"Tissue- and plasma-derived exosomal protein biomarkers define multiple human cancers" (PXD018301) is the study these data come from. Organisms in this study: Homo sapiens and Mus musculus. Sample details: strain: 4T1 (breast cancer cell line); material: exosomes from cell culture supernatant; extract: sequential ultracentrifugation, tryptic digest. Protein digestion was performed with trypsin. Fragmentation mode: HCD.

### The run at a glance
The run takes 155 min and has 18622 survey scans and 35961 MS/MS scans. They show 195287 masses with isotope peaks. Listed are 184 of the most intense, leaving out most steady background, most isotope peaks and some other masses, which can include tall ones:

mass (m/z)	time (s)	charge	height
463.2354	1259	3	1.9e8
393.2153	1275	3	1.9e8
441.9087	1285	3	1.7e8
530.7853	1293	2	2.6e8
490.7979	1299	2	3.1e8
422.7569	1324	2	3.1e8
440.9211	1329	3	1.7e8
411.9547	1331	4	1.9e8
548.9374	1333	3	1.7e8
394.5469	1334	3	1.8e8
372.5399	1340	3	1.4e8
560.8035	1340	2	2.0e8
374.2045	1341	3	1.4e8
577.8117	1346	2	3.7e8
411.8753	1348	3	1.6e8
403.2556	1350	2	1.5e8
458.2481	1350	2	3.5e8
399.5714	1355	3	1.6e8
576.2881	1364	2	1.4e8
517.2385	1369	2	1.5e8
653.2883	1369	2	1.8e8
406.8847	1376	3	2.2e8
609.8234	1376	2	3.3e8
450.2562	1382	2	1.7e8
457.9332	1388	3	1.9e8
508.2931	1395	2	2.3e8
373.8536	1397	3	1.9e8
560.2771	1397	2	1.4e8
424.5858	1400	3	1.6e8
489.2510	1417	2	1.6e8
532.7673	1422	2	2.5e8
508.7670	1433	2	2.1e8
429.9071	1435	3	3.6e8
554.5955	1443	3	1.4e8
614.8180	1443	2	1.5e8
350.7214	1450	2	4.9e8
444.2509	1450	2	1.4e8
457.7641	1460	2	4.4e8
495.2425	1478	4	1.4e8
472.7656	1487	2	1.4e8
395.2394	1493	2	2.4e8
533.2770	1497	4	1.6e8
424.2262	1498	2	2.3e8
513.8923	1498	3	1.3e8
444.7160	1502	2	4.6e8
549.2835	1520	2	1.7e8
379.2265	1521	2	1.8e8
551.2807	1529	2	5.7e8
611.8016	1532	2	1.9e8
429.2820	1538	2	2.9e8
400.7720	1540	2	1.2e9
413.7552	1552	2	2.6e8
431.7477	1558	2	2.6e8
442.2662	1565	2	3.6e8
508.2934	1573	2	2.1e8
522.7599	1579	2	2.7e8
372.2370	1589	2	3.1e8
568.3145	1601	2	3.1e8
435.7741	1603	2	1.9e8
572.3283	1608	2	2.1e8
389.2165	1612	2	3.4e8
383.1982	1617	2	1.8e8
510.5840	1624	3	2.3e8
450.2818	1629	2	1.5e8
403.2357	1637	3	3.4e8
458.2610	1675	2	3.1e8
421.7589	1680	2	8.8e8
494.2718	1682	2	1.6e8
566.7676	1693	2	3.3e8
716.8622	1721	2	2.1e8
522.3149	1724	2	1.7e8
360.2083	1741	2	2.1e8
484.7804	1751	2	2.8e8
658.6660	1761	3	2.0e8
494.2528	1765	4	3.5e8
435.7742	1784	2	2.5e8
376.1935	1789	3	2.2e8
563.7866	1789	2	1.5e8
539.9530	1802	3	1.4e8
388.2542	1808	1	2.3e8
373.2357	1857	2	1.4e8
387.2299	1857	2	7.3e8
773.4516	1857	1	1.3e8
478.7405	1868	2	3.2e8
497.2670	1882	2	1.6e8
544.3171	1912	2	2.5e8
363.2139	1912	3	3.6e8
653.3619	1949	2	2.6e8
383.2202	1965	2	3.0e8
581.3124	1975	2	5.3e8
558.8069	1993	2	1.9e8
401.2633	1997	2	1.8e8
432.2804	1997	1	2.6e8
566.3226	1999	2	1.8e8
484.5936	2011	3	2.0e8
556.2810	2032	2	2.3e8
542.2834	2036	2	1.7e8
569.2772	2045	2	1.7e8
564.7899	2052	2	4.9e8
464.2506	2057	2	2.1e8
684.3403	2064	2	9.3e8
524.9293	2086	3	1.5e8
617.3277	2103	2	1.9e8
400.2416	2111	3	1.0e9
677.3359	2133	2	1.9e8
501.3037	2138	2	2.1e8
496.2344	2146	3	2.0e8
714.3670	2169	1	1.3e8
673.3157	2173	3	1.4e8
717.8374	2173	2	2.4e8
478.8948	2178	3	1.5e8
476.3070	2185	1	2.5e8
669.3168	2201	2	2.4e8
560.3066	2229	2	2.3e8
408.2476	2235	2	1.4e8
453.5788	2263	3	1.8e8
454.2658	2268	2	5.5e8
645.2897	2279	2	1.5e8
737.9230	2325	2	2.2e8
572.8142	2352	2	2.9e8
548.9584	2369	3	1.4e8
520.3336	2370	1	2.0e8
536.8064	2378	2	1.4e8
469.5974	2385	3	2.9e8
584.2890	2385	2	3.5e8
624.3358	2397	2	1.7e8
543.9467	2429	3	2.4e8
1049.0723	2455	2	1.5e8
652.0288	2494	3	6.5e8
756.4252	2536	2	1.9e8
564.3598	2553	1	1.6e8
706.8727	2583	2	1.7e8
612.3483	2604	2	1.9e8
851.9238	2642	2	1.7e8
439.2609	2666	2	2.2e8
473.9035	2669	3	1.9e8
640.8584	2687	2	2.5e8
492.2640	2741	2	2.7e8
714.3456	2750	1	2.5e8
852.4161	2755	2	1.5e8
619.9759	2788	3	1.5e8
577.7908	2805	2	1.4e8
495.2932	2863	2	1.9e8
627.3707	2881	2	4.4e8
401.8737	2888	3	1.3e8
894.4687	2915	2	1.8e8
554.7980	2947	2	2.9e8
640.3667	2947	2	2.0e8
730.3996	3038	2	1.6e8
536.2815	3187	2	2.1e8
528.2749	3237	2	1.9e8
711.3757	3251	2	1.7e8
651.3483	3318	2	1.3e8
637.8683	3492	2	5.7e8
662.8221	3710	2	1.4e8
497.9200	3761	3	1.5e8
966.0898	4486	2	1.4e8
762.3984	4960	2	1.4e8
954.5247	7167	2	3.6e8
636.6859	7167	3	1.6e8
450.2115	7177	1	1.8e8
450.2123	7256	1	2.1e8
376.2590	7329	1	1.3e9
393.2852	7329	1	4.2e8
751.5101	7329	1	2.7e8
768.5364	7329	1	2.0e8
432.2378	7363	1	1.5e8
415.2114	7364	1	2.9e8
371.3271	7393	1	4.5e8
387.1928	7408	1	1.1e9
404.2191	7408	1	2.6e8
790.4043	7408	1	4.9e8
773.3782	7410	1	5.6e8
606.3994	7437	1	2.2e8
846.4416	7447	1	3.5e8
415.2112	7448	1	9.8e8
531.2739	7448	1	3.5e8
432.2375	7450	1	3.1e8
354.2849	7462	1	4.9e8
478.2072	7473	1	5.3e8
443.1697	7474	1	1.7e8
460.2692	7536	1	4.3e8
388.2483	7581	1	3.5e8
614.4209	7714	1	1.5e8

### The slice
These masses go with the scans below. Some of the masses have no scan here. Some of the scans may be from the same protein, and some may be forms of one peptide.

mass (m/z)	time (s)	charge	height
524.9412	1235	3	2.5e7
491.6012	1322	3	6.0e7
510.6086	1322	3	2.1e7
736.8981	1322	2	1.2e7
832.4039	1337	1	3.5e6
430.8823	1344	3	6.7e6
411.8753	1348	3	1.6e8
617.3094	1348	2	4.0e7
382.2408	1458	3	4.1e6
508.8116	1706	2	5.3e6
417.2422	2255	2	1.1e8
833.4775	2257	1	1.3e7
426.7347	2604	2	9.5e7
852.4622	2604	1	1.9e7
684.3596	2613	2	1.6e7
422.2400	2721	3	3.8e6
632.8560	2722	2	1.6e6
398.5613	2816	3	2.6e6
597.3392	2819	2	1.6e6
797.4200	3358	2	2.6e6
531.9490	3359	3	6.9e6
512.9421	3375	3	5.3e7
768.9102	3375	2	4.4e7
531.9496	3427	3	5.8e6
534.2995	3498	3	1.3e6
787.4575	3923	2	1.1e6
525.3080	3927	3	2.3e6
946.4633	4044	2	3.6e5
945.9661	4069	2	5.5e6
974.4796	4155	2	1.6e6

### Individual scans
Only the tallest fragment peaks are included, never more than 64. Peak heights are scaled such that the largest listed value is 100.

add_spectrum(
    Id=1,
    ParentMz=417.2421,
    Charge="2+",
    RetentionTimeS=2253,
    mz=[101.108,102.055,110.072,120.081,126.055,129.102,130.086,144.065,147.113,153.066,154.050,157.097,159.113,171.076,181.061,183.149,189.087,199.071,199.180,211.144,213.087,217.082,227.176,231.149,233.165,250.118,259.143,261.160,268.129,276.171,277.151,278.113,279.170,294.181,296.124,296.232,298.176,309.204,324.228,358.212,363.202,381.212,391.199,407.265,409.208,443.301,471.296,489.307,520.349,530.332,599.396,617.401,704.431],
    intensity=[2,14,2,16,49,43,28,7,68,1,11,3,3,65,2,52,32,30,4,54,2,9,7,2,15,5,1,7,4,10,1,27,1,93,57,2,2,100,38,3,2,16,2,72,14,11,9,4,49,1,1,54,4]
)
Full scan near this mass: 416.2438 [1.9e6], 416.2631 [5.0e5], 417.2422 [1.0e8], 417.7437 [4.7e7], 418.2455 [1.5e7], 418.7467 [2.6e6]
Annotated peaks: [(147.113, "y1"), (294.181, "y2"), (407.265, "y3"), (520.349, "y4"), (617.401, "y5"), (309.204, "y5^2+"), (704.431, "y6"), (217.082, "b2"), (129.102, "y1-H2O"), (130.086, "y1-NH3"), (276.171, "y2-H2O"), (277.151, "y2-NH3"), (199.071, "b2-H2O"), (296.124, "b3-H2O"), (409.208, "b4-H2O"), (102.055, "a1"), (189.087, "a2"), (183.149, "int(PL-CO)"), (199.180, "int(LL-CO)"), (211.144, "int(PL)"), (227.176, "int(LL)"), (233.165, "int(LF-CO)"), (261.160, "int(LF)"), (298.176, "int(SPL)"), (324.228, "int(PLL)"), (471.296, "int(PLLF)"), (101.108, "imm K"), (120.081, "imm F")]
Putative peptide: ESPLLFK, 0.99
From: Moesin (Msn, P26041)

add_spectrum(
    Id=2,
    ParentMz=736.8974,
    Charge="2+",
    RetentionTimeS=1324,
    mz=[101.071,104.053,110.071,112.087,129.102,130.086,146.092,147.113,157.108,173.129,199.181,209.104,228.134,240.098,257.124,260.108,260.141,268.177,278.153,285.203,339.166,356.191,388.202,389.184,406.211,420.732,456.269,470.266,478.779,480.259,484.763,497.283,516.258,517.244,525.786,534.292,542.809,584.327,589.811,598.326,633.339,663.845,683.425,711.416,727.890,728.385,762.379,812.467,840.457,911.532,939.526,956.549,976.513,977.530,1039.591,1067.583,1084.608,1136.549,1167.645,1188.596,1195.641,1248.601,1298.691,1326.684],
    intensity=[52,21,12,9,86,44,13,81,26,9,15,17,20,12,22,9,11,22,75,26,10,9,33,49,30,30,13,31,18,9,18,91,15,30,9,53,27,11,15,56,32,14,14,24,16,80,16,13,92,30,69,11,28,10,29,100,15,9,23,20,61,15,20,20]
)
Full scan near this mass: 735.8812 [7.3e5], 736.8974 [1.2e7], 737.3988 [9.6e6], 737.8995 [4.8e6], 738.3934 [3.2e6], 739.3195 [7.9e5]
Annotated peaks: [(147.113, "y1"), (278.153, "y2"), (406.211, "y3"), (633.339, "y5"), (762.379, "y6"), (976.513, "y8"), (1188.596, "y10"), (285.203, "b2"), (497.283, "b4"), (598.326, "b5"), (711.416, "b6"), (840.457, "b7"), (420.732, "b7^2+"), (939.526, "b8"), (470.266, "b8^2+"), (1067.583, "b9"), (534.292, "b9^2+"), (1195.641, "b10"), (1326.684, "b11"), (663.845, "b11^2+"), (129.102, "y1-H2O"), (130.086, "y1-NH3"), (260.141, "y2-H2O"), (388.202, "y3-H2O"), (389.184, "y3-NH3"), (516.258, "y4-H2O"), (517.244, "y4-NH3"), (268.177, "b2-NH3"), (480.259, "b4-NH3"), (525.786, "b9-NH3^2+"), (589.811, "b10-NH3^2+"), (812.467, "a7"), (911.532, "a8"), (1039.591, "a9"), (1167.645, "a10"), (1298.691, "a11"), (727.890, "prec-H2O^2+"), (728.385, "prec-NH3^2+"), (228.134, "int(VQ)"), (257.124, "int(QQ)"), (260.108, "int(QM)"), (356.191, "int(VQQ)"), (101.071, "imm Q"), (104.053, "imm M"), (112.087, "imm R-NH3")]
Putative peptide: RKPDTIEVQQMK, 0.99
From: Moesin (Msn, P26041) (or a close relative)

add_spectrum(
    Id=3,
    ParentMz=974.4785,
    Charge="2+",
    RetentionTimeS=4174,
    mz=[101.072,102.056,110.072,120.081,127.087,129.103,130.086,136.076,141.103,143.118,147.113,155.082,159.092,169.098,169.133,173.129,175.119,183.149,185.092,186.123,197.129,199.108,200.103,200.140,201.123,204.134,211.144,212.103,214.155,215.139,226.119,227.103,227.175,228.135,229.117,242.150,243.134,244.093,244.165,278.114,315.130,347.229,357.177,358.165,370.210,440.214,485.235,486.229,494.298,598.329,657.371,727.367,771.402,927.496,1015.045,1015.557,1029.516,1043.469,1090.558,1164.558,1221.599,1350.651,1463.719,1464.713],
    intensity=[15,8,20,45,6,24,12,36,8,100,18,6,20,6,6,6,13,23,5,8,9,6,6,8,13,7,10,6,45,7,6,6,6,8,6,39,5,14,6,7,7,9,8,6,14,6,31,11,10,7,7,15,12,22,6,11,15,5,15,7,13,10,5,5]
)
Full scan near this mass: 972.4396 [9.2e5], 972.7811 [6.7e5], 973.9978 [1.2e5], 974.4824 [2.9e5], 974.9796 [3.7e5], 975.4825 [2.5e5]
Annotated peaks: [(147.113, "y1"), (347.229, "y3"), (494.298, "y4"), (771.402, "y6"), (927.496, "y8"), (1090.558, "y9"), (1221.599, "y10"), (1350.651, "y11"), (1463.719, "y12"), (242.150, "b2"), (370.210, "b3"), (485.235, "b4"), (727.367, "b6"), (129.103, "y1-H2O"), (130.086, "y1-NH3"), (143.118, "a1"), (214.155, "a2"), (173.129, "int(SI-CO)"), (200.103, "int(AQ)"), (201.123, "int(SI)"), (215.139, "int(LE-CO)"), (229.117, "int(DL)"), (243.134, "int(LE)"), (244.093, "int(QD)"), (278.114, "int(NY)"), (315.130, "int(AQD)"), (357.177, "int(QDL)"), (101.072, "imm Q"), (102.056, "imm E"), (120.081, "imm F"), (136.076, "imm Y"), (1464.713, "y12 iso1")]
Putative peptide: (+57.02)-IAQDLEMYGVNYFSIK, 0.70
From: Moesin (Msn, P26041), if the peptide is right

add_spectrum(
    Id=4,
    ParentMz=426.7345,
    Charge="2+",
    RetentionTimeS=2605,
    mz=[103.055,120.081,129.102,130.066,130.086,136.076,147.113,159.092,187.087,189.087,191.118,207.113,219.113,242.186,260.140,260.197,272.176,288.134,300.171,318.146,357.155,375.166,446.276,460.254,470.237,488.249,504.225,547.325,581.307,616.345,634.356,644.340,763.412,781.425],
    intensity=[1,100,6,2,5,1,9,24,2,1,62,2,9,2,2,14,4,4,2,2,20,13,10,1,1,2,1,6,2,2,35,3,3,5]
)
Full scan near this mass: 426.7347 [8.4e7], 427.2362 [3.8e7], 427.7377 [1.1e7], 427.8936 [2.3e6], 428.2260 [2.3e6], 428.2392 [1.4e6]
Annotated peaks: [(147.113, "y1"), (260.197, "y2"), (446.276, "y3"), (547.325, "y4"), (634.356, "y5"), (781.425, "y6"), (219.113, "b2"), (129.102, "y1-H2O"), (130.086, "y1-NH3"), (242.186, "y2-H2O"), (616.345, "y5-H2O"), (763.412, "y6-H2O"), (288.134, "b3-H2O"), (191.118, "a2"), (189.087, "int(ST)"), (272.176, "int(WL-CO)"), (300.171, "int(WL)"), (357.155, "int(STW-H2O)"), (375.166, "int(STW)"), (488.249, "int(STWL)"), (120.081, "imm F"), (159.092, "imm W")]
Putative peptide: AFSTWLK, 0.99
From: Moesin (Msn, P26041)

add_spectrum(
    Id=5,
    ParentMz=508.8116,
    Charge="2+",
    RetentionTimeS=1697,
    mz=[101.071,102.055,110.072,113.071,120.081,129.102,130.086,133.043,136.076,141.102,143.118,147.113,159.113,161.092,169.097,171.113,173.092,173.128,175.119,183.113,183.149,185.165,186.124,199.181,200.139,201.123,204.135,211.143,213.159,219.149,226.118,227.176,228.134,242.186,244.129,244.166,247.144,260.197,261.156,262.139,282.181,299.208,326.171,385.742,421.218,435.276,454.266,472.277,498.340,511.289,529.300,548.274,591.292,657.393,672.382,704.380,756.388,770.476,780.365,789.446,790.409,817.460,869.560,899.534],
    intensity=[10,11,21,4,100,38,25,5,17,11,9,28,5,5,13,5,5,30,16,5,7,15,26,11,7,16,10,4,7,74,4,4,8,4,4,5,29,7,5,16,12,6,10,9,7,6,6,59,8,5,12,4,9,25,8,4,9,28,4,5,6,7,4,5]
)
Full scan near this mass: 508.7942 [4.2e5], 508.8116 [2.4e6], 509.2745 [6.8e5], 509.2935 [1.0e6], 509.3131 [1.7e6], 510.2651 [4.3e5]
Annotated peaks: [(147.113, "y1"), (262.139, "y2"), (472.277, "y4"), (657.393, "y5"), (770.476, "y6"), (385.742, "y6^2+"), (435.276, "y7^2+"), (247.144, "b2"), (129.102, "y1-H2O"), (130.086, "y1-NH3"), (244.129, "y2-H2O"), (454.266, "y4-H2O"), (219.149, "a2"), (183.149, "int(PI-CO)"), (185.165, "int(VI-CO)"), (211.143, "int(PI)"), (213.159, "int(VI)"), (299.208, "int(IK(+57.02))"), (326.171, "int(PID)"), (511.289, "int(K(+57.02)PID)"), (120.081, "imm F")]
Putative peptide: FVIK(+57.02)PIDK, 0.75
From: Moesin (Msn, P26041) (or a close relative), if the peptide is right

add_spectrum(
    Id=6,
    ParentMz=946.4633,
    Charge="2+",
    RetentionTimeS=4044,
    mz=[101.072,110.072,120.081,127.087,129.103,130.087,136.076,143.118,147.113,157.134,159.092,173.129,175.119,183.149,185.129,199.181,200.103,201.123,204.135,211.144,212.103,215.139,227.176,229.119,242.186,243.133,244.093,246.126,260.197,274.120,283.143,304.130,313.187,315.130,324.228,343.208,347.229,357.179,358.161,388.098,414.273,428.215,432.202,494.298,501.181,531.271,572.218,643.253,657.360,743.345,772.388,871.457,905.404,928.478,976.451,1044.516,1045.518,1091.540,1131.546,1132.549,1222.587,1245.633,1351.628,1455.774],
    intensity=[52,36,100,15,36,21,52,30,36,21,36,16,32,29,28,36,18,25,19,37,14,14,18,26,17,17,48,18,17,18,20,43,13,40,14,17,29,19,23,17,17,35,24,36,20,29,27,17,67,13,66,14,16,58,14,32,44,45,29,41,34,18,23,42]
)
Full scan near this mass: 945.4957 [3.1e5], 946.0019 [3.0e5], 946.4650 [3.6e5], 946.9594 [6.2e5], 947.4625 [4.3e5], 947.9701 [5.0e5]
Annotated peaks: [(147.113, "y1"), (260.197, "y2"), (347.229, "y3"), (494.298, "y4"), (657.360, "y5"), (772.388, "y6"), (871.457, "y7"), (928.478, "y8"), (1091.540, "y9"), (1222.587, "y10"), (1351.628, "y11"), (185.129, "b2"), (313.187, "b3"), (428.215, "b4"), (129.103, "y1-H2O"), (130.087, "y1-NH3"), (242.186, "y2-H2O"), (157.134, "a2"), (315.130, "int(AQD)"), (357.179, "int(QDL)"), (358.161, "int(DLE)"), (101.072, "imm Q"), (120.081, "imm F"), (136.076, "imm Y")]
Putative peptide: IAQDLEMYGVN(+0.98)YFSIK, 0.99
From: Moesin (Msn, P26041)

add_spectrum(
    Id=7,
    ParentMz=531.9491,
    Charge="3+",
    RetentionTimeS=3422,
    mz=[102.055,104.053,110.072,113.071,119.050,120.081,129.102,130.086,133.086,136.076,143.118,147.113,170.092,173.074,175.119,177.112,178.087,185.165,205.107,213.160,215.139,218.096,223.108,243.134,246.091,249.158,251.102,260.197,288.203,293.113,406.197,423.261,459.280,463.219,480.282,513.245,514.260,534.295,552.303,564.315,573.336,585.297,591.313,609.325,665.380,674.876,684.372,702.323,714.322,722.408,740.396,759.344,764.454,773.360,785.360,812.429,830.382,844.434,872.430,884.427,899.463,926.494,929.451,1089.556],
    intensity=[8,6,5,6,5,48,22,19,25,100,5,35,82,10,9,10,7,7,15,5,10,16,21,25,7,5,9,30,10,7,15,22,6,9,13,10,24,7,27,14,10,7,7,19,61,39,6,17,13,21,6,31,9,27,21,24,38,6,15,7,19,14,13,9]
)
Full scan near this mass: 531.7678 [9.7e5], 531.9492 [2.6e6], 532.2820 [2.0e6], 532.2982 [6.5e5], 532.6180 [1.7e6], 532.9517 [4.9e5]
Annotated peaks: [(147.113, "y1"), (260.197, "y2"), (423.261, "y3"), (552.303, "y4"), (665.380, "y5"), (764.454, "y6"), (674.876, "y11^2+"), (740.396, "y12^2+"), (246.091, "b2"), (759.344, "b6"), (830.382, "b7"), (929.451, "b8"), (129.102, "y1-H2O"), (130.086, "y1-NH3"), (534.295, "y4-H2O"), (609.325, "y10-H2O^2+"), (218.096, "a2"), (185.165, "int(VL-CO)"), (213.160, "int(VL)"), (215.139, "int(LE-CO)"), (243.134, "int(LE)"), (293.113, "int(EY)"), (406.197, "int(LEY)"), (514.260, "int(LRED)"), (102.055, "imm E"), (104.053, "imm M"), (136.076, "imm Y")]
Putative peptide: (+57.02)-GMLREDAVLEYLK, 0.80
From: Moesin (Msn, P26041), if the peptide is right

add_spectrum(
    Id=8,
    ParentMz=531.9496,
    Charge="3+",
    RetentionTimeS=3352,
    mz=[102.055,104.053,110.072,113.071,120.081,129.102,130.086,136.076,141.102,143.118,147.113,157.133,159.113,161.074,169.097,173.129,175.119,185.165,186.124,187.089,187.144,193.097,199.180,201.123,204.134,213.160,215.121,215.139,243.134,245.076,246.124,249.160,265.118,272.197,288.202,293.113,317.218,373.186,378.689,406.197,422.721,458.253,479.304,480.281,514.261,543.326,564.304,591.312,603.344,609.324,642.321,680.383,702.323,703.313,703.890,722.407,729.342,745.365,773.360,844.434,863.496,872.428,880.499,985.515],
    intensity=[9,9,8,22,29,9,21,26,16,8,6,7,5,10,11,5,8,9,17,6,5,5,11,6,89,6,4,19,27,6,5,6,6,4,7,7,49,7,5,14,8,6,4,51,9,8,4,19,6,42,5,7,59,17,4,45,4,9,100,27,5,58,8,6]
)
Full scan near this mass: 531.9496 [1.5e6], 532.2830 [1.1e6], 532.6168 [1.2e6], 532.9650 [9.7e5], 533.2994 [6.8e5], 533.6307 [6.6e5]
Annotated peaks: none
Putative peptide: unassigned

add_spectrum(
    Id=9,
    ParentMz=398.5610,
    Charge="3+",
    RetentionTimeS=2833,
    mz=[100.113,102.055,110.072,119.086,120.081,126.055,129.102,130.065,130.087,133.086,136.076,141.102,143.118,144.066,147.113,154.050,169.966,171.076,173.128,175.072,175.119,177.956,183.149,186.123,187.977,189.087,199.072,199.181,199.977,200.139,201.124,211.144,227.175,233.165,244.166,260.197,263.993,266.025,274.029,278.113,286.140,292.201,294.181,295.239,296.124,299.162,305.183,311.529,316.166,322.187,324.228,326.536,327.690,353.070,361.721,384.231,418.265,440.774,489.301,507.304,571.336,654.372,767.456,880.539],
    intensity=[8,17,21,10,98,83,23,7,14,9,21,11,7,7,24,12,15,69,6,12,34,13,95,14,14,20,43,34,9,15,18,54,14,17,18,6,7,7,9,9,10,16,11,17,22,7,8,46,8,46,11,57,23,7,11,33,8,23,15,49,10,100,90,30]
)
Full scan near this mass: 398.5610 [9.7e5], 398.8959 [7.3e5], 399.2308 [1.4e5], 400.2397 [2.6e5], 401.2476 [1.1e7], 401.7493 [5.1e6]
Compared with scan 1, this peptide measures about 360.19 Da heavier. Moved by the same mass, divided by the ion's charge: that scan's y1 to 507.304 (y3 here), y2 to 654.372 (y4 here), y3 to 767.456 (y5 here), y4 to 880.539 (y6 here), y5^2+ to 489.301 (y7^2+ here).
Annotated peaks: [(175.119, "y1"), (322.187, "y2"), (507.304, "y3"), (654.372, "y4"), (327.690, "y4^2+"), (767.456, "y5"), (384.231, "y5^2+"), (880.539, "y6"), (440.774, "y6^2+"), (489.301, "y7^2+"), (326.536, "y7^3+"), (199.072, "b2-H2O"), (296.124, "b3-H2O"), (102.055, "a1"), (189.087, "a2"), (286.140, "a3"), (183.149, "int(PL-CO)"), (199.181, "int(LL-CO)"), (211.144, "int(PL)"), (227.175, "int(LL)"), (324.228, "int(PLL)"), (120.081, "imm F")]
Putative peptide: ESPLLFK(+57.02)FR, 0.90
From: Moesin (Msn, P26041)

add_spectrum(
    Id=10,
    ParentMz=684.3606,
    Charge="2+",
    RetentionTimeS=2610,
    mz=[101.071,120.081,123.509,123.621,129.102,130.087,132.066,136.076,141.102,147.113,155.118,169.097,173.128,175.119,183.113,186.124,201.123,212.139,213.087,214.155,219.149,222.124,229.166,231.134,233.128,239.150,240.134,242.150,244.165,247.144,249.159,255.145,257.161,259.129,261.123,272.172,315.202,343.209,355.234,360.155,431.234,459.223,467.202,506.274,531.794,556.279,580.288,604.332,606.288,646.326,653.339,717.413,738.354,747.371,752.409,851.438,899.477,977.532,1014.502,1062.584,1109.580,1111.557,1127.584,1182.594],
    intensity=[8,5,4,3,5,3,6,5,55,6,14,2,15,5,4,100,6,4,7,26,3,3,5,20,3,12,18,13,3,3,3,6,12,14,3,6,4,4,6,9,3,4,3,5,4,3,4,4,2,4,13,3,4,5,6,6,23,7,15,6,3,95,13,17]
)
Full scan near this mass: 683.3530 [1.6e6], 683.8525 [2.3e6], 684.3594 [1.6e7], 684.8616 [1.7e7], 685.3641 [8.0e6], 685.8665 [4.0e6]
Annotated peaks: [(175.119, "y1"), (272.172, "y2"), (343.209, "y3"), (506.274, "y4"), (653.339, "y5"), (752.409, "y6"), (899.477, "y7"), (1014.502, "y8"), (1111.557, "y9"), (556.279, "y9^2+"), (1182.594, "y10"), (186.124, "b1"), (257.161, "b2"), (255.145, "y2-NH3"), (239.150, "b2-H2O"), (240.134, "b2-NH3"), (229.166, "a2"), (141.102, "int(AP-CO)"), (169.097, "int(AP)"), (213.087, "int(PD)"), (219.149, "int(FV-CO)"), (247.144, "int(FV)"), (360.155, "int(PDF)"), (459.223, "int(PDFV)"), (606.288, "int(PDFVF)"), (120.081, "imm F"), (136.076, "imm Y")]
Putative peptide: (+57.02)-KAPDFVFYAPR, 0.65; else K(+57.02)APDFVFYAPR, 0.20
Positional isomers that this scan does not fully resolve.
From: Moesin (Msn, P26041) (or a close relative)

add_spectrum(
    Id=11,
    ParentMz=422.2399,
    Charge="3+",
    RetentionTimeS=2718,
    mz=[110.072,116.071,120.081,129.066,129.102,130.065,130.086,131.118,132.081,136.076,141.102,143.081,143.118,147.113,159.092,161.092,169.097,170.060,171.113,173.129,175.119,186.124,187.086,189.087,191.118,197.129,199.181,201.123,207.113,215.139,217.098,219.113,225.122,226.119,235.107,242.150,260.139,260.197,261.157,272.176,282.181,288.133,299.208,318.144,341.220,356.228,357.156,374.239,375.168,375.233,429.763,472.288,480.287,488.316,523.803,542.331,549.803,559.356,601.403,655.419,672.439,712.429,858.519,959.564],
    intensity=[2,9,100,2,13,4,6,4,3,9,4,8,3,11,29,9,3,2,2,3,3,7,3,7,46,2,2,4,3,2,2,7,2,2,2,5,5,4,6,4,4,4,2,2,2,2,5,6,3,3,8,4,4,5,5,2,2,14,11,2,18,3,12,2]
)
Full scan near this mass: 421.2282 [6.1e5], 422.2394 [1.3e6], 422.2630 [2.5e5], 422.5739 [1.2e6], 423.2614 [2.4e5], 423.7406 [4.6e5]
Against scan 4, the neutral mass is about 412.24 Da heavier. Shared peaks include that scan's b2 and y1. Shifted by that mass: scan 4's y2 to 672.439 (y5 here), y3 to 858.519 (y6 here), y4 to 959.564 (y7 here).
Annotated peaks: [(147.113, "y1"), (261.157, "y2"), (374.239, "y3"), (559.356, "y4"), (672.439, "y5"), (858.519, "y6"), (429.763, "y6^2+"), (959.564, "y7"), (480.287, "y7^2+"), (523.803, "y8^2+"), (219.113, "b2"), (129.102, "y1-H2O"), (130.086, "y1-NH3"), (356.228, "y3-H2O"), (542.331, "y4-NH3"), (655.419, "y5-NH3"), (288.133, "b3-H2O"), (191.118, "a2"), (161.092, "int(ST-CO)"), (189.087, "int(ST)"), (207.113, "int(FS-CO)"), (217.098, "int(FS-H2O)"), (235.107, "int(FS)"), (299.208, "int(LK(+57.02))"), (357.156, "int(STW-H2O)"), (375.168, "int(STW)"), (120.081, "imm F"), (159.092, "imm W")]
Putative peptide: AFSTWLK(+57.02)LNK, 0.90
From: Moesin (Msn, P26041)

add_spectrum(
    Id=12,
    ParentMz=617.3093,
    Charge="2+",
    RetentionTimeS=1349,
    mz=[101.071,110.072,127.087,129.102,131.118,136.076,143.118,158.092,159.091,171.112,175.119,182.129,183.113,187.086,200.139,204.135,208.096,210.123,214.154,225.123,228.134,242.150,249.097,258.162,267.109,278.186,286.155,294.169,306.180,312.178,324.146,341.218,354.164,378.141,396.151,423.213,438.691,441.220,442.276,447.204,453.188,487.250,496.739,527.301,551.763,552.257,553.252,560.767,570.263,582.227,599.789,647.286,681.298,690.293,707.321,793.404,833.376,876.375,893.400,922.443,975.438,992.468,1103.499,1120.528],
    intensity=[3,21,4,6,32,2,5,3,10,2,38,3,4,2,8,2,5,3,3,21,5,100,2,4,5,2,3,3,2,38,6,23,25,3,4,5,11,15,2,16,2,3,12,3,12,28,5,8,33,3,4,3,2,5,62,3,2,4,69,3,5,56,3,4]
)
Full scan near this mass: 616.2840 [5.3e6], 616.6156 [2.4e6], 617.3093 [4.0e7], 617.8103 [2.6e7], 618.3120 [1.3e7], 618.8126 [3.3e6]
Annotated peaks: [(175.119, "y1"), (312.178, "y2"), (441.220, "y3"), (570.263, "y4"), (707.321, "y5"), (354.164, "y5^2+"), (893.400, "y6"), (447.204, "y6^2+"), (992.468, "y7"), (496.739, "y7^2+"), (1120.528, "y8"), (560.767, "y8^2+"), (242.150, "b2"), (341.218, "b3"), (527.301, "b4"), (793.404, "b6"), (922.443, "b7"), (158.092, "y1-NH3"), (294.169, "y2-H2O"), (423.213, "y3-H2O"), (552.257, "y4-H2O"), (690.293, "y5-NH3"), (876.375, "y6-NH3"), (438.691, "y6-NH3^2+"), (975.438, "y7-NH3"), (1103.499, "y8-NH3"), (551.763, "y8-H2O^2+"), (225.123, "b2-NH3"), (214.154, "a2"), (200.139, "int(QV-CO)"), (228.134, "int(QV)"), (249.097, "int(HE-H2O)"), (258.162, "int(VW-CO)"), (267.109, "int(HE)"), (286.155, "int(VW)"), (324.146, "int(WH)"), (378.141, "int(HEE-H2O)"), (396.151, "int(HEE)"), (453.188, "int(WHE)"), (582.227, "int(WHEE)"), (101.071, "imm Q"), (110.072, "imm H"), (159.091, "imm W")]
Putative peptide: IQVWHEEHR, 0.99
From: Moesin (Msn, P26041)

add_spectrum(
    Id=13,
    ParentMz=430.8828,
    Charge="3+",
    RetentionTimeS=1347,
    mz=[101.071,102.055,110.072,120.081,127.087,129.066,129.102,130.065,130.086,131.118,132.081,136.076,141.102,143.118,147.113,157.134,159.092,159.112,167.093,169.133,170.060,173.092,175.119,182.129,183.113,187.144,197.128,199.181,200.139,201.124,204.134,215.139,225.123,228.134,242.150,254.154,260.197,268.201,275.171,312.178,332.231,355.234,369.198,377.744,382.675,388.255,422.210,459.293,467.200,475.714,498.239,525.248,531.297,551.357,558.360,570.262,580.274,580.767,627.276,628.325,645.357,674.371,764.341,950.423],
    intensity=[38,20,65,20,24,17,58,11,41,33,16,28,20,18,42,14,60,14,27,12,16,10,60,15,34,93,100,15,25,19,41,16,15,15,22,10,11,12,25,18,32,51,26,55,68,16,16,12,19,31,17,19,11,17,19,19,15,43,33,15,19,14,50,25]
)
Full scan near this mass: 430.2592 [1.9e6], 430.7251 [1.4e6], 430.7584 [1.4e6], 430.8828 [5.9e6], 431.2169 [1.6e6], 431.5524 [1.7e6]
Annotated peaks: [(175.119, "y1"), (369.198, "y2"), (498.239, "y3"), (627.276, "y4"), (764.341, "y5"), (382.675, "y5^2+"), (950.423, "y6"), (475.714, "y6^2+"), (525.248, "y7^2+"), (242.150, "b2"), (467.200, "y6-NH3^2+"), (580.274, "y8-H2O^2+"), (580.767, "y8-NH3^2+"), (225.123, "b2-NH3"), (101.071, "imm Q"), (102.055, "imm E"), (110.072, "imm H"), (159.092, "imm W")]
Putative peptide: IQVWHEEH(+57.02)R, 0.45; else IQVWHEE(+57.02)HR, 0.20; else IQVWH(+57.02)EEHR, 0.05
Positional isomers that this scan does not fully resolve.
From: Moesin (Msn, P26041), if the peptide is right

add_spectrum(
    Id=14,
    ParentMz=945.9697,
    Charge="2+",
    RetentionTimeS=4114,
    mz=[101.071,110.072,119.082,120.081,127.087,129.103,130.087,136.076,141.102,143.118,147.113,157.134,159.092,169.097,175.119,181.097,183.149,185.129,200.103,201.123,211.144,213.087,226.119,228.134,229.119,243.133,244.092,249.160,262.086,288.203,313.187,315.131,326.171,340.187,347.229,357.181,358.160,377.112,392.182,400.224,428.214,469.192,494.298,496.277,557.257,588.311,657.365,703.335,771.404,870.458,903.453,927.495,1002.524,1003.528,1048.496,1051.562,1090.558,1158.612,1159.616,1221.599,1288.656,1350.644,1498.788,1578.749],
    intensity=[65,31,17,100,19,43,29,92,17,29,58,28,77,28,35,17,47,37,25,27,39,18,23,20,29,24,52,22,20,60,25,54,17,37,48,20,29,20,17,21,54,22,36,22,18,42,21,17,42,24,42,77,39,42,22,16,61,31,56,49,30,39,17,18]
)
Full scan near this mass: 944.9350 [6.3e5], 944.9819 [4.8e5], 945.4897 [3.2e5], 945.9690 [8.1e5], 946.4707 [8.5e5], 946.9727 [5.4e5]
Against scan 6, this peptide measures about 0.99 Da lighter. Shared peaks include that scan's b2, b3, b4, y1, y3, y4 and y5. Moved by the same mass: that scan's y6 to 771.404, y8 to 927.495, y9 to 1090.558, y10 to 1221.599, y11 to 1350.644.
Annotated peaks: [(147.113, "y1"), (347.229, "y3"), (494.298, "y4"), (657.365, "y5"), (771.404, "y6"), (927.495, "y8"), (1090.558, "y9"), (1221.599, "y10"), (1350.644, "y11"), (1578.749, "y13"), (185.129, "b2"), (313.187, "b3"), (428.214, "b4"), (129.103, "y1-H2O"), (130.087, "y1-NH3"), (157.134, "a2"), (315.131, "int(AQD)"), (358.160, "int(DLE)"), (101.071, "imm Q"), (120.081, "imm F"), (136.076, "imm Y")]
Putative peptide: IAQDLEMYGVNYFSIK, 0.99
From: Moesin (Msn, P26041)
Probably co-isolated: LYDPLEGVVSIDGQDIR [z=2] - y1 175.119, y2 288.203, b3 392.182, y5 588.311, y6 703.335, y8 903.453, y9 1002.524, y11 1158.612

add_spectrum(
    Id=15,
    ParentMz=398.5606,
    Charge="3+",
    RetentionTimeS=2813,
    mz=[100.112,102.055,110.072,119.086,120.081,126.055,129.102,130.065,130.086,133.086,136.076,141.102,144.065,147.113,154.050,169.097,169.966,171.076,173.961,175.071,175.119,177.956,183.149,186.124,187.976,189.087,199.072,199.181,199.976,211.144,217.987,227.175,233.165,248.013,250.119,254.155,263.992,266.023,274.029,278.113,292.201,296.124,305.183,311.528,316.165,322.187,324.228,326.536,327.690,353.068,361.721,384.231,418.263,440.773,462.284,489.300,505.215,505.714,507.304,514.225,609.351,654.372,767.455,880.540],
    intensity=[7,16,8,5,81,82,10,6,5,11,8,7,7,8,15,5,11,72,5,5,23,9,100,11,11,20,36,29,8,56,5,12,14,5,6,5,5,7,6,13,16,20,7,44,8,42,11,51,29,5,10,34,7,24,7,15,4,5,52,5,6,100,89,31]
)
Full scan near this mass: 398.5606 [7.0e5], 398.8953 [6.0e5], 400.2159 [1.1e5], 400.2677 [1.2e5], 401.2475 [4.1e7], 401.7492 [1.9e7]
Same precursor as scan 9 and at about the same time. Recurring here: scan 9's y4, y4^2+, y5, y5^2+, y6, y6^2+, y7^2+ and y7^3+.
Annotated peaks: [(175.119, "y1"), (322.187, "y2"), (507.304, "y3"), (254.155, "y3^2+"), (654.372, "y4"), (327.690, "y4^2+"), (767.455, "y5"), (384.231, "y5^2+"), (880.540, "y6"), (440.773, "y6^2+"), (489.300, "y7^2+"), (326.536, "y7^3+"), (199.072, "b2-H2O"), (296.124, "b3-H2O"), (102.055, "a1"), (189.087, "a2"), (183.149, "int(PL-CO)"), (199.181, "int(LL-CO)"), (211.144, "int(PL)"), (227.175, "int(LL)"), (324.228, "int(PLL)"), (120.081, "imm F")]
Putative peptide: ESPLLFK(+57.02)FR, 0.90
From: Moesin (Msn, P26041)

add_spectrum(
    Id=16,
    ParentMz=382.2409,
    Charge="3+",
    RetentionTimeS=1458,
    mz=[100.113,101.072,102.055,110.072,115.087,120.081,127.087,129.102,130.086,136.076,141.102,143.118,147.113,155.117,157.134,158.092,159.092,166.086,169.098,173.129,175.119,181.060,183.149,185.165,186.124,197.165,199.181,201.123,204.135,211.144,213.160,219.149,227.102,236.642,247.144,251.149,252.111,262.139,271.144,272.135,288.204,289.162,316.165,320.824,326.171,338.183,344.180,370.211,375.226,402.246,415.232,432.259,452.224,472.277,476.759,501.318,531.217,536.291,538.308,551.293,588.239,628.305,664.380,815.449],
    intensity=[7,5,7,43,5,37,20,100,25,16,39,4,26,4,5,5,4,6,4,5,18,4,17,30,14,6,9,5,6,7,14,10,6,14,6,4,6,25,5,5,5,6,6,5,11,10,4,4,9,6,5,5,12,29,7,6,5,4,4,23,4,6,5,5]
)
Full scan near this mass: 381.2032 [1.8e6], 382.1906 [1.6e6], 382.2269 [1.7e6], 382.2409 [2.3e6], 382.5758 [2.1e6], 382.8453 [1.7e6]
Annotated peaks: [(147.113, "y1"), (262.139, "y2"), (375.226, "y3"), (472.277, "y4"), (236.642, "y4^2+"), (186.124, "b1"), (432.259, "b3"), (129.102, "y1-H2O"), (130.086, "y1-NH3"), (316.165, "b2-NH3"), (158.092, "b2-H2O^2+"), (415.232, "b3-NH3"), (326.171, "int(PID)"), (120.081, "imm F")]
Putative peptide: (+57.02)-KFVIKPIDK, 0.55; else K(+57.02)FVIKPIDK, 0.35
Positional isomers that this scan does not fully resolve.
From: Moesin (Msn, P26041) (or a close relative)

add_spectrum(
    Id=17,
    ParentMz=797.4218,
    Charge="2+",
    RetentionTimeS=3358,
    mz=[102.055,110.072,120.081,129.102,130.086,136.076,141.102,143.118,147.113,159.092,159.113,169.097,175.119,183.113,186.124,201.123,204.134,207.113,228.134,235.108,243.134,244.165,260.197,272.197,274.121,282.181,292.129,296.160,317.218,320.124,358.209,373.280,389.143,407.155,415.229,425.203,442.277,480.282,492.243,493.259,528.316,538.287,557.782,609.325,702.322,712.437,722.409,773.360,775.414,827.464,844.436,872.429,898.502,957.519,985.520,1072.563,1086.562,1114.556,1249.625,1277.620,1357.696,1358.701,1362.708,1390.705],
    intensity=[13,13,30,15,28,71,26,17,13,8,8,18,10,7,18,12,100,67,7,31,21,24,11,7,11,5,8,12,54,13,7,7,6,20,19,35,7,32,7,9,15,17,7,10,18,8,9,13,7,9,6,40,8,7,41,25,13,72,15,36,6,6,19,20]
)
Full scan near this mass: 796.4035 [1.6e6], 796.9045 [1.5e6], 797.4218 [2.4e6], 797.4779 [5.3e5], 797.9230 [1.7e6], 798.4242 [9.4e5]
Annotated peaks: none
Putative peptide: unknown

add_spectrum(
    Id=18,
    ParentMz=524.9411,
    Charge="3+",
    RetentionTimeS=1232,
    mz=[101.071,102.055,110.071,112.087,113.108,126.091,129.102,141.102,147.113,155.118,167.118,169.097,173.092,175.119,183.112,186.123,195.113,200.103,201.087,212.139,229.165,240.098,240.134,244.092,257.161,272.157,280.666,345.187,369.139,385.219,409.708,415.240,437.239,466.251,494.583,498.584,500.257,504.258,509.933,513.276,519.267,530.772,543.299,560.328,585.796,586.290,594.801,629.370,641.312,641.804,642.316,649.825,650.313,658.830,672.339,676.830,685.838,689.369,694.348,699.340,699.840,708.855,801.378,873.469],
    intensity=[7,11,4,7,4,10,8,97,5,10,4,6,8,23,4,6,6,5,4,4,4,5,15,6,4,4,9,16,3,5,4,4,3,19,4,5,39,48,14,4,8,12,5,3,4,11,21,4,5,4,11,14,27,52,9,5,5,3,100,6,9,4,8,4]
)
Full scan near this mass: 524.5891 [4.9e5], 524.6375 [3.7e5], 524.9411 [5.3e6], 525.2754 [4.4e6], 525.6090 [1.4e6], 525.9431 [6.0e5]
Annotated peaks: [(175.119, "y1"), (560.328, "y4"), (280.666, "y4^2+"), (689.369, "y5"), (345.187, "y5^2+"), (409.708, "y6^2+"), (466.251, "y7^2+"), (530.772, "y8^2+"), (594.801, "y9^2+"), (658.830, "y10^2+"), (694.348, "y11^2+"), (257.161, "b2"), (385.219, "b3"), (513.276, "b4"), (642.316, "b5"), (415.240, "y3-NH3"), (543.299, "y4-NH3"), (672.339, "y5-NH3"), (801.378, "y6-NH3"), (585.796, "y9-H2O^2+"), (586.290, "y9-NH3^2+"), (649.825, "y10-H2O^2+"), (650.313, "y10-NH3^2+"), (685.838, "y11-NH3^2+"), (240.134, "b2-NH3"), (229.165, "a2"), (519.267, "prec-NH3^3+"), (200.103, "int(AQ)"), (101.071, "imm Q"), (102.055, "imm E"), (112.087, "imm R-NH3")]
Putative peptide: K(+57.02)AQQELEEQTRR, 0.50; else (+57.02)-KAQQELEEQTRR, 0.35
Positional isomers that this scan does not fully resolve.
From: Moesin (Msn, P26041)

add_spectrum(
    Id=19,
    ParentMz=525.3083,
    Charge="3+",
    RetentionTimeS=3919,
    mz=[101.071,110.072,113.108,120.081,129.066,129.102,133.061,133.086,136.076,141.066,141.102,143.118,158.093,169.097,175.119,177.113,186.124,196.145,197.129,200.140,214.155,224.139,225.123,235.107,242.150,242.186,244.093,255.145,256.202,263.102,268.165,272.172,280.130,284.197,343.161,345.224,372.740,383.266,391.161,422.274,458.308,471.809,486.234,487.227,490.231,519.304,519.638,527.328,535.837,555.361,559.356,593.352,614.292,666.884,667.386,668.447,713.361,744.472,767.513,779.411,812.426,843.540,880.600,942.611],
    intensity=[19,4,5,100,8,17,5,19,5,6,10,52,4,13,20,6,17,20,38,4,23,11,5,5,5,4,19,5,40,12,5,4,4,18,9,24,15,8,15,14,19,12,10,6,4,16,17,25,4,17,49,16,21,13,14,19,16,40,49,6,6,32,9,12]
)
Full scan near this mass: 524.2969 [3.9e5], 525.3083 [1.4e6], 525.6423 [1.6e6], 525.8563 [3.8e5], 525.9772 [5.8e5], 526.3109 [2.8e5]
Annotated peaks: [(175.119, "y1"), (345.224, "y3"), (458.308, "y4"), (559.356, "y5"), (744.472, "y6"), (372.740, "y6^2+"), (843.540, "y7"), (422.274, "y7^2+"), (942.611, "y8"), (471.809, "y8^2+"), (535.837, "y9^2+"), (593.352, "y10^2+"), (666.884, "y11^2+"), (242.150, "b2"), (158.093, "y1-NH3"), (527.328, "y9-NH3^2+"), (224.139, "b2-H2O"), (225.123, "b2-NH3"), (486.234, "b4-H2O"), (614.292, "b5-H2O"), (713.361, "b6-H2O"), (812.426, "b7-H2O"), (101.071, "a1"), (214.155, "a2"), (519.304, "prec-H2O^3+"), (235.107, "int(FD-CO)"), (244.093, "int(DQ)"), (263.102, "int(FD)"), (284.197, "int(IGL)"), (343.161, "int(DQV)"), (391.161, "int(FDQ)"), (490.231, "int(FDQV)"), (120.081, "imm F"), (519.638, "prec-H2O^3+ iso1"), (667.386, "y11^2+ iso1")]
Putative peptide: QLFDQVVK(+57.02)TIGLR, 0.90
From: Moesin (Msn, P26041) (or a close relative)

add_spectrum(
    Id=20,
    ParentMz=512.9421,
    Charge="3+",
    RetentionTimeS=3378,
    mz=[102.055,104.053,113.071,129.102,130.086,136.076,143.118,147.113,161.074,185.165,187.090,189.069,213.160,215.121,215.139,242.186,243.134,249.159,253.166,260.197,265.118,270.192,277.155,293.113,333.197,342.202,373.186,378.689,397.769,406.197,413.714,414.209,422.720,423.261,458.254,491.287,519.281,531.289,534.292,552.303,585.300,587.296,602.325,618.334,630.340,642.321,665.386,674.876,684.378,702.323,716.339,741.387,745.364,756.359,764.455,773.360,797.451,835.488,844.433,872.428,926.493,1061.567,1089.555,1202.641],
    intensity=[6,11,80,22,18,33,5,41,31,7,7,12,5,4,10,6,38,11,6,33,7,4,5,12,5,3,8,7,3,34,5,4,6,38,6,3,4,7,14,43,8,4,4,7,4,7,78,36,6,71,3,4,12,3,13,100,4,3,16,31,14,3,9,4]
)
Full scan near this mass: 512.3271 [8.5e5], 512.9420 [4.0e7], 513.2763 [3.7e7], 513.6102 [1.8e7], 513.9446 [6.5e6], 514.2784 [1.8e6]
Annotated peaks: [(147.113, "y1"), (260.197, "y2"), (423.261, "y3"), (552.303, "y4"), (665.386, "y5"), (333.197, "y5^2+"), (764.455, "y6"), (835.488, "y7"), (618.334, "y10^2+"), (674.876, "y11^2+"), (189.069, "b2"), (458.254, "b4"), (587.296, "b5"), (702.323, "b6"), (773.360, "b7"), (872.428, "b8"), (129.102, "y1-H2O"), (130.086, "y1-NH3"), (242.186, "y2-H2O"), (534.292, "y4-H2O"), (161.074, "a2"), (745.364, "a7"), (844.433, "a8"), (185.165, "int(VL-CO)"), (213.160, "int(VL)"), (215.139, "int(LE-CO)"), (243.134, "int(LE)"), (249.159, "int(YL-CO)"), (265.118, "int(EY-CO)"), (270.192, "int(LR)"), (277.155, "int(YL)"), (293.113, "int(EY)"), (342.202, "int(VLE)"), (406.197, "int(LEY)"), (519.281, "int(LEYL)"), (102.055, "imm E"), (104.053, "imm M"), (136.076, "imm Y")]
Putative peptide: GMLREDAVLEYLK, 0.99
From: Moesin (Msn, P26041)

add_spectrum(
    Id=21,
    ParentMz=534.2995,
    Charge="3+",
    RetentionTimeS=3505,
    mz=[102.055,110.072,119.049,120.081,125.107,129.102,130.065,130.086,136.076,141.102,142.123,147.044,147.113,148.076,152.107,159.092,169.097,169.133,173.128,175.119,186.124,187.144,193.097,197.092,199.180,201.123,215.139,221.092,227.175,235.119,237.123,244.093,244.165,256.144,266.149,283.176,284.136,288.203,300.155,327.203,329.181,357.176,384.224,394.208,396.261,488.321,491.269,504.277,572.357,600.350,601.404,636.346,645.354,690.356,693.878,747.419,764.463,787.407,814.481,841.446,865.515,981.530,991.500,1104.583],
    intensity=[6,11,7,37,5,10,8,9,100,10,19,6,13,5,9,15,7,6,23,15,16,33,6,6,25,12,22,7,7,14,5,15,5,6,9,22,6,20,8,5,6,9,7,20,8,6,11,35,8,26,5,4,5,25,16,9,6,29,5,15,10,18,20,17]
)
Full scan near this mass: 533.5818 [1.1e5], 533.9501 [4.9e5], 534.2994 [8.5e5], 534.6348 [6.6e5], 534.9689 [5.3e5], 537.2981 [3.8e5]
Annotated peaks: [(175.119, "y1"), (288.203, "y2"), (504.277, "y4"), (690.356, "y5"), (787.407, "y6"), (394.208, "y6^2+"), (991.500, "y8"), (1104.583, "y9"), (645.354, "y10^2+"), (693.878, "y11^2+"), (215.139, "b2"), (814.481, "b7"), (636.346, "y10-H2O^2+"), (187.144, "a2"), (384.224, "int(TPK(+57.02))"), (396.261, "int(PK(+57.02)I)"), (600.350, "int(PK(+57.02)IGF)"), (102.055, "imm E"), (120.081, "imm F"), (159.092, "imm W")]
Putative peptide: LTPK(+57.02)IGFPWSEIR, 0.90
From: Moesin (Msn, P26041) (or a close relative)

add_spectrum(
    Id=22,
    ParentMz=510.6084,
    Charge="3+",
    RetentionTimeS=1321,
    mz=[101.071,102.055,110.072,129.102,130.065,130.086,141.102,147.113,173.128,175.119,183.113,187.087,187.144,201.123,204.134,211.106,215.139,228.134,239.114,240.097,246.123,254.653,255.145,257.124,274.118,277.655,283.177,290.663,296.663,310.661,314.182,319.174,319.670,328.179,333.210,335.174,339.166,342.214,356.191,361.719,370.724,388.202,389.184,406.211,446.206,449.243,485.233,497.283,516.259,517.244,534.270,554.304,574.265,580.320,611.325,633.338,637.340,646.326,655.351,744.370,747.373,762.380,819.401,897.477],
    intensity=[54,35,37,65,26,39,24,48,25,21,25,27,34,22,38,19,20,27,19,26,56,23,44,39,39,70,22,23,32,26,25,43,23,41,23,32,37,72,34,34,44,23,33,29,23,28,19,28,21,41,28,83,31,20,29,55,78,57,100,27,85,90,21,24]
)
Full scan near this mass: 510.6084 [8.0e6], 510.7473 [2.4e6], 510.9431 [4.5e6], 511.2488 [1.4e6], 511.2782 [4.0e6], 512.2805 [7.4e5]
Relative to scan 2, this peptide measures about 57.02 Da heavier. Shared peaks include that scan's y1, y3, y5 and y6. Moved by the same mass, divided by the ion's charge: scan 2's b4 to 554.304, b5 to 655.351, b7 to 897.477, b7^2+ to 449.243.
Annotated peaks: [(147.113, "y1"), (406.211, "y3"), (534.270, "y4"), (633.338, "y5"), (762.380, "y6"), (554.304, "b4"), (277.655, "b4^2+"), (655.351, "b5"), (328.179, "b5^2+"), (897.477, "b7"), (449.243, "b7^2+"), (129.102, "y1-H2O"), (130.086, "y1-NH3"), (388.202, "y3-H2O"), (389.184, "y3-NH3"), (516.259, "y4-H2O"), (517.244, "y4-NH3"), (744.370, "y6-H2O"), (637.340, "b5-H2O"), (319.174, "b5-H2O^2+"), (356.191, "int(VQQ)"), (485.233, "int(EVQQ)"), (101.071, "imm Q"), (102.055, "imm E")]
Putative peptide: (+57.02)-RKPDTIEVQQMK, 0.60; else RK(+57.02)PDTIEVQQMK, 0.10
Positional isomers that this scan does not fully resolve.
From: Moesin (Msn, P26041) (or a close relative), if the peptide is right

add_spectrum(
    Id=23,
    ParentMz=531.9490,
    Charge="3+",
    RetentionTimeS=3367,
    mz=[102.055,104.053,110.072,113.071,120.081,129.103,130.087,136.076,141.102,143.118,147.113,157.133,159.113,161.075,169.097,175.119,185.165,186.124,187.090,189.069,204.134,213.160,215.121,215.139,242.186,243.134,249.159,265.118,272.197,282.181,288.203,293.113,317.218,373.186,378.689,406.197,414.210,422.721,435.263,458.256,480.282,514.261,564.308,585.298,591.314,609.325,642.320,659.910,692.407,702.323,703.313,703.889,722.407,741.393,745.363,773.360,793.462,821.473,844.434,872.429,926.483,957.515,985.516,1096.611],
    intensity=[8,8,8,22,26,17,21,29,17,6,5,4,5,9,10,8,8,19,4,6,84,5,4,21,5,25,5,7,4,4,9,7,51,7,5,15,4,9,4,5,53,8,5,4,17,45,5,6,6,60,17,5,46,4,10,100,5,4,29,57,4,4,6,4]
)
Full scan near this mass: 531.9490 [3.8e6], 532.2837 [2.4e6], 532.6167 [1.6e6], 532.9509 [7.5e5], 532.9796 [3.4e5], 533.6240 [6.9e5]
Annotated peaks: none
Putative peptide: unidentified

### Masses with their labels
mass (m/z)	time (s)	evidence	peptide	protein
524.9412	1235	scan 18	K(+57.02)AQQELEEQTRR (site uncertain)	Msn
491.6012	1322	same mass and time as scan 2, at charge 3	RKPDTIEVQQMK	Msn (or a close relative)
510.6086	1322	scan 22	(+57.02)-RKPDTIEVQQMK (uncertain)	Msn (or a close relative), if the peptide is right
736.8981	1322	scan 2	RKPDTIEVQQMK	Msn (or a close relative)
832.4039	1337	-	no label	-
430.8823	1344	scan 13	IQVWHEEH(+57.02)R (only a guess)	Msn, if the peptide is right
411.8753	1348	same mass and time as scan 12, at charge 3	IQVWHEEHR	Msn
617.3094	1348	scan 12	IQVWHEEHR	Msn
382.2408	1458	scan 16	(+57.02)-KFVIKPIDK (site uncertain)	Msn (or a close relative)
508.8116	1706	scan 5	FVIK(+57.02)PIDK (uncertain)	Msn (or a close relative), if the peptide is right
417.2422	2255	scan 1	ESPLLFK	Msn
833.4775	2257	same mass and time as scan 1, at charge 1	ESPLLFK	Msn
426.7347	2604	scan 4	AFSTWLK	Msn
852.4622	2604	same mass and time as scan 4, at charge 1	AFSTWLK	Msn
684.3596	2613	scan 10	(+57.02)-KAPDFVFYAPR (site uncertain)	Msn (or a close relative)
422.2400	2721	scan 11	AFSTWLK(+57.02)LNK	Msn
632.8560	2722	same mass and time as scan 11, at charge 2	AFSTWLK(+57.02)LNK	Msn
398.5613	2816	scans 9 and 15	ESPLLFK(+57.02)FR	Msn
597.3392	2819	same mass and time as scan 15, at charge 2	ESPLLFK(+57.02)FR	Msn
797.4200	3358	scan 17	no label	-
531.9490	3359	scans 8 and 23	no label	-
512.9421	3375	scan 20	GMLREDAVLEYLK	Msn
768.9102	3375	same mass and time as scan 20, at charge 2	GMLREDAVLEYLK	Msn
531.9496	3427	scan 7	(+57.02)-GMLREDAVLEYLK (uncertain)	Msn, if the peptide is right
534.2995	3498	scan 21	LTPK(+57.02)IGFPWSEIR	Msn (or a close relative)
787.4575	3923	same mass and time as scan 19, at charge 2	QLFDQVVK(+57.02)TIGLR	Msn (or a close relative)
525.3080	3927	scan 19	QLFDQVVK(+57.02)TIGLR	Msn (or a close relative)
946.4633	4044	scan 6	IAQDLEMYGVN(+0.98)YFSIK	Msn
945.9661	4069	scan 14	IAQDLEMYGVNYFSIK	Msn
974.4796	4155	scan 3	(+57.02)-IAQDLEMYGVNYFSIK (uncertain)	Msn, if the peptide is right

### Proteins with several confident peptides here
- Scans 1, 2, 4, 6, 9, 10, 11, 12, 14, 15, 16, 18, 19, 20 and 21: 13 peptides of Moesin (Msn, P26041). These scans cover residues 28-40, 54-63, 73-81, 172-209, 234-246, 254-273, 295-306 and 360-371 of its 577 residues. 5 of the peptides could also come from a close relative. Scans 3, 5, 7, 13 and 22 may belong here too.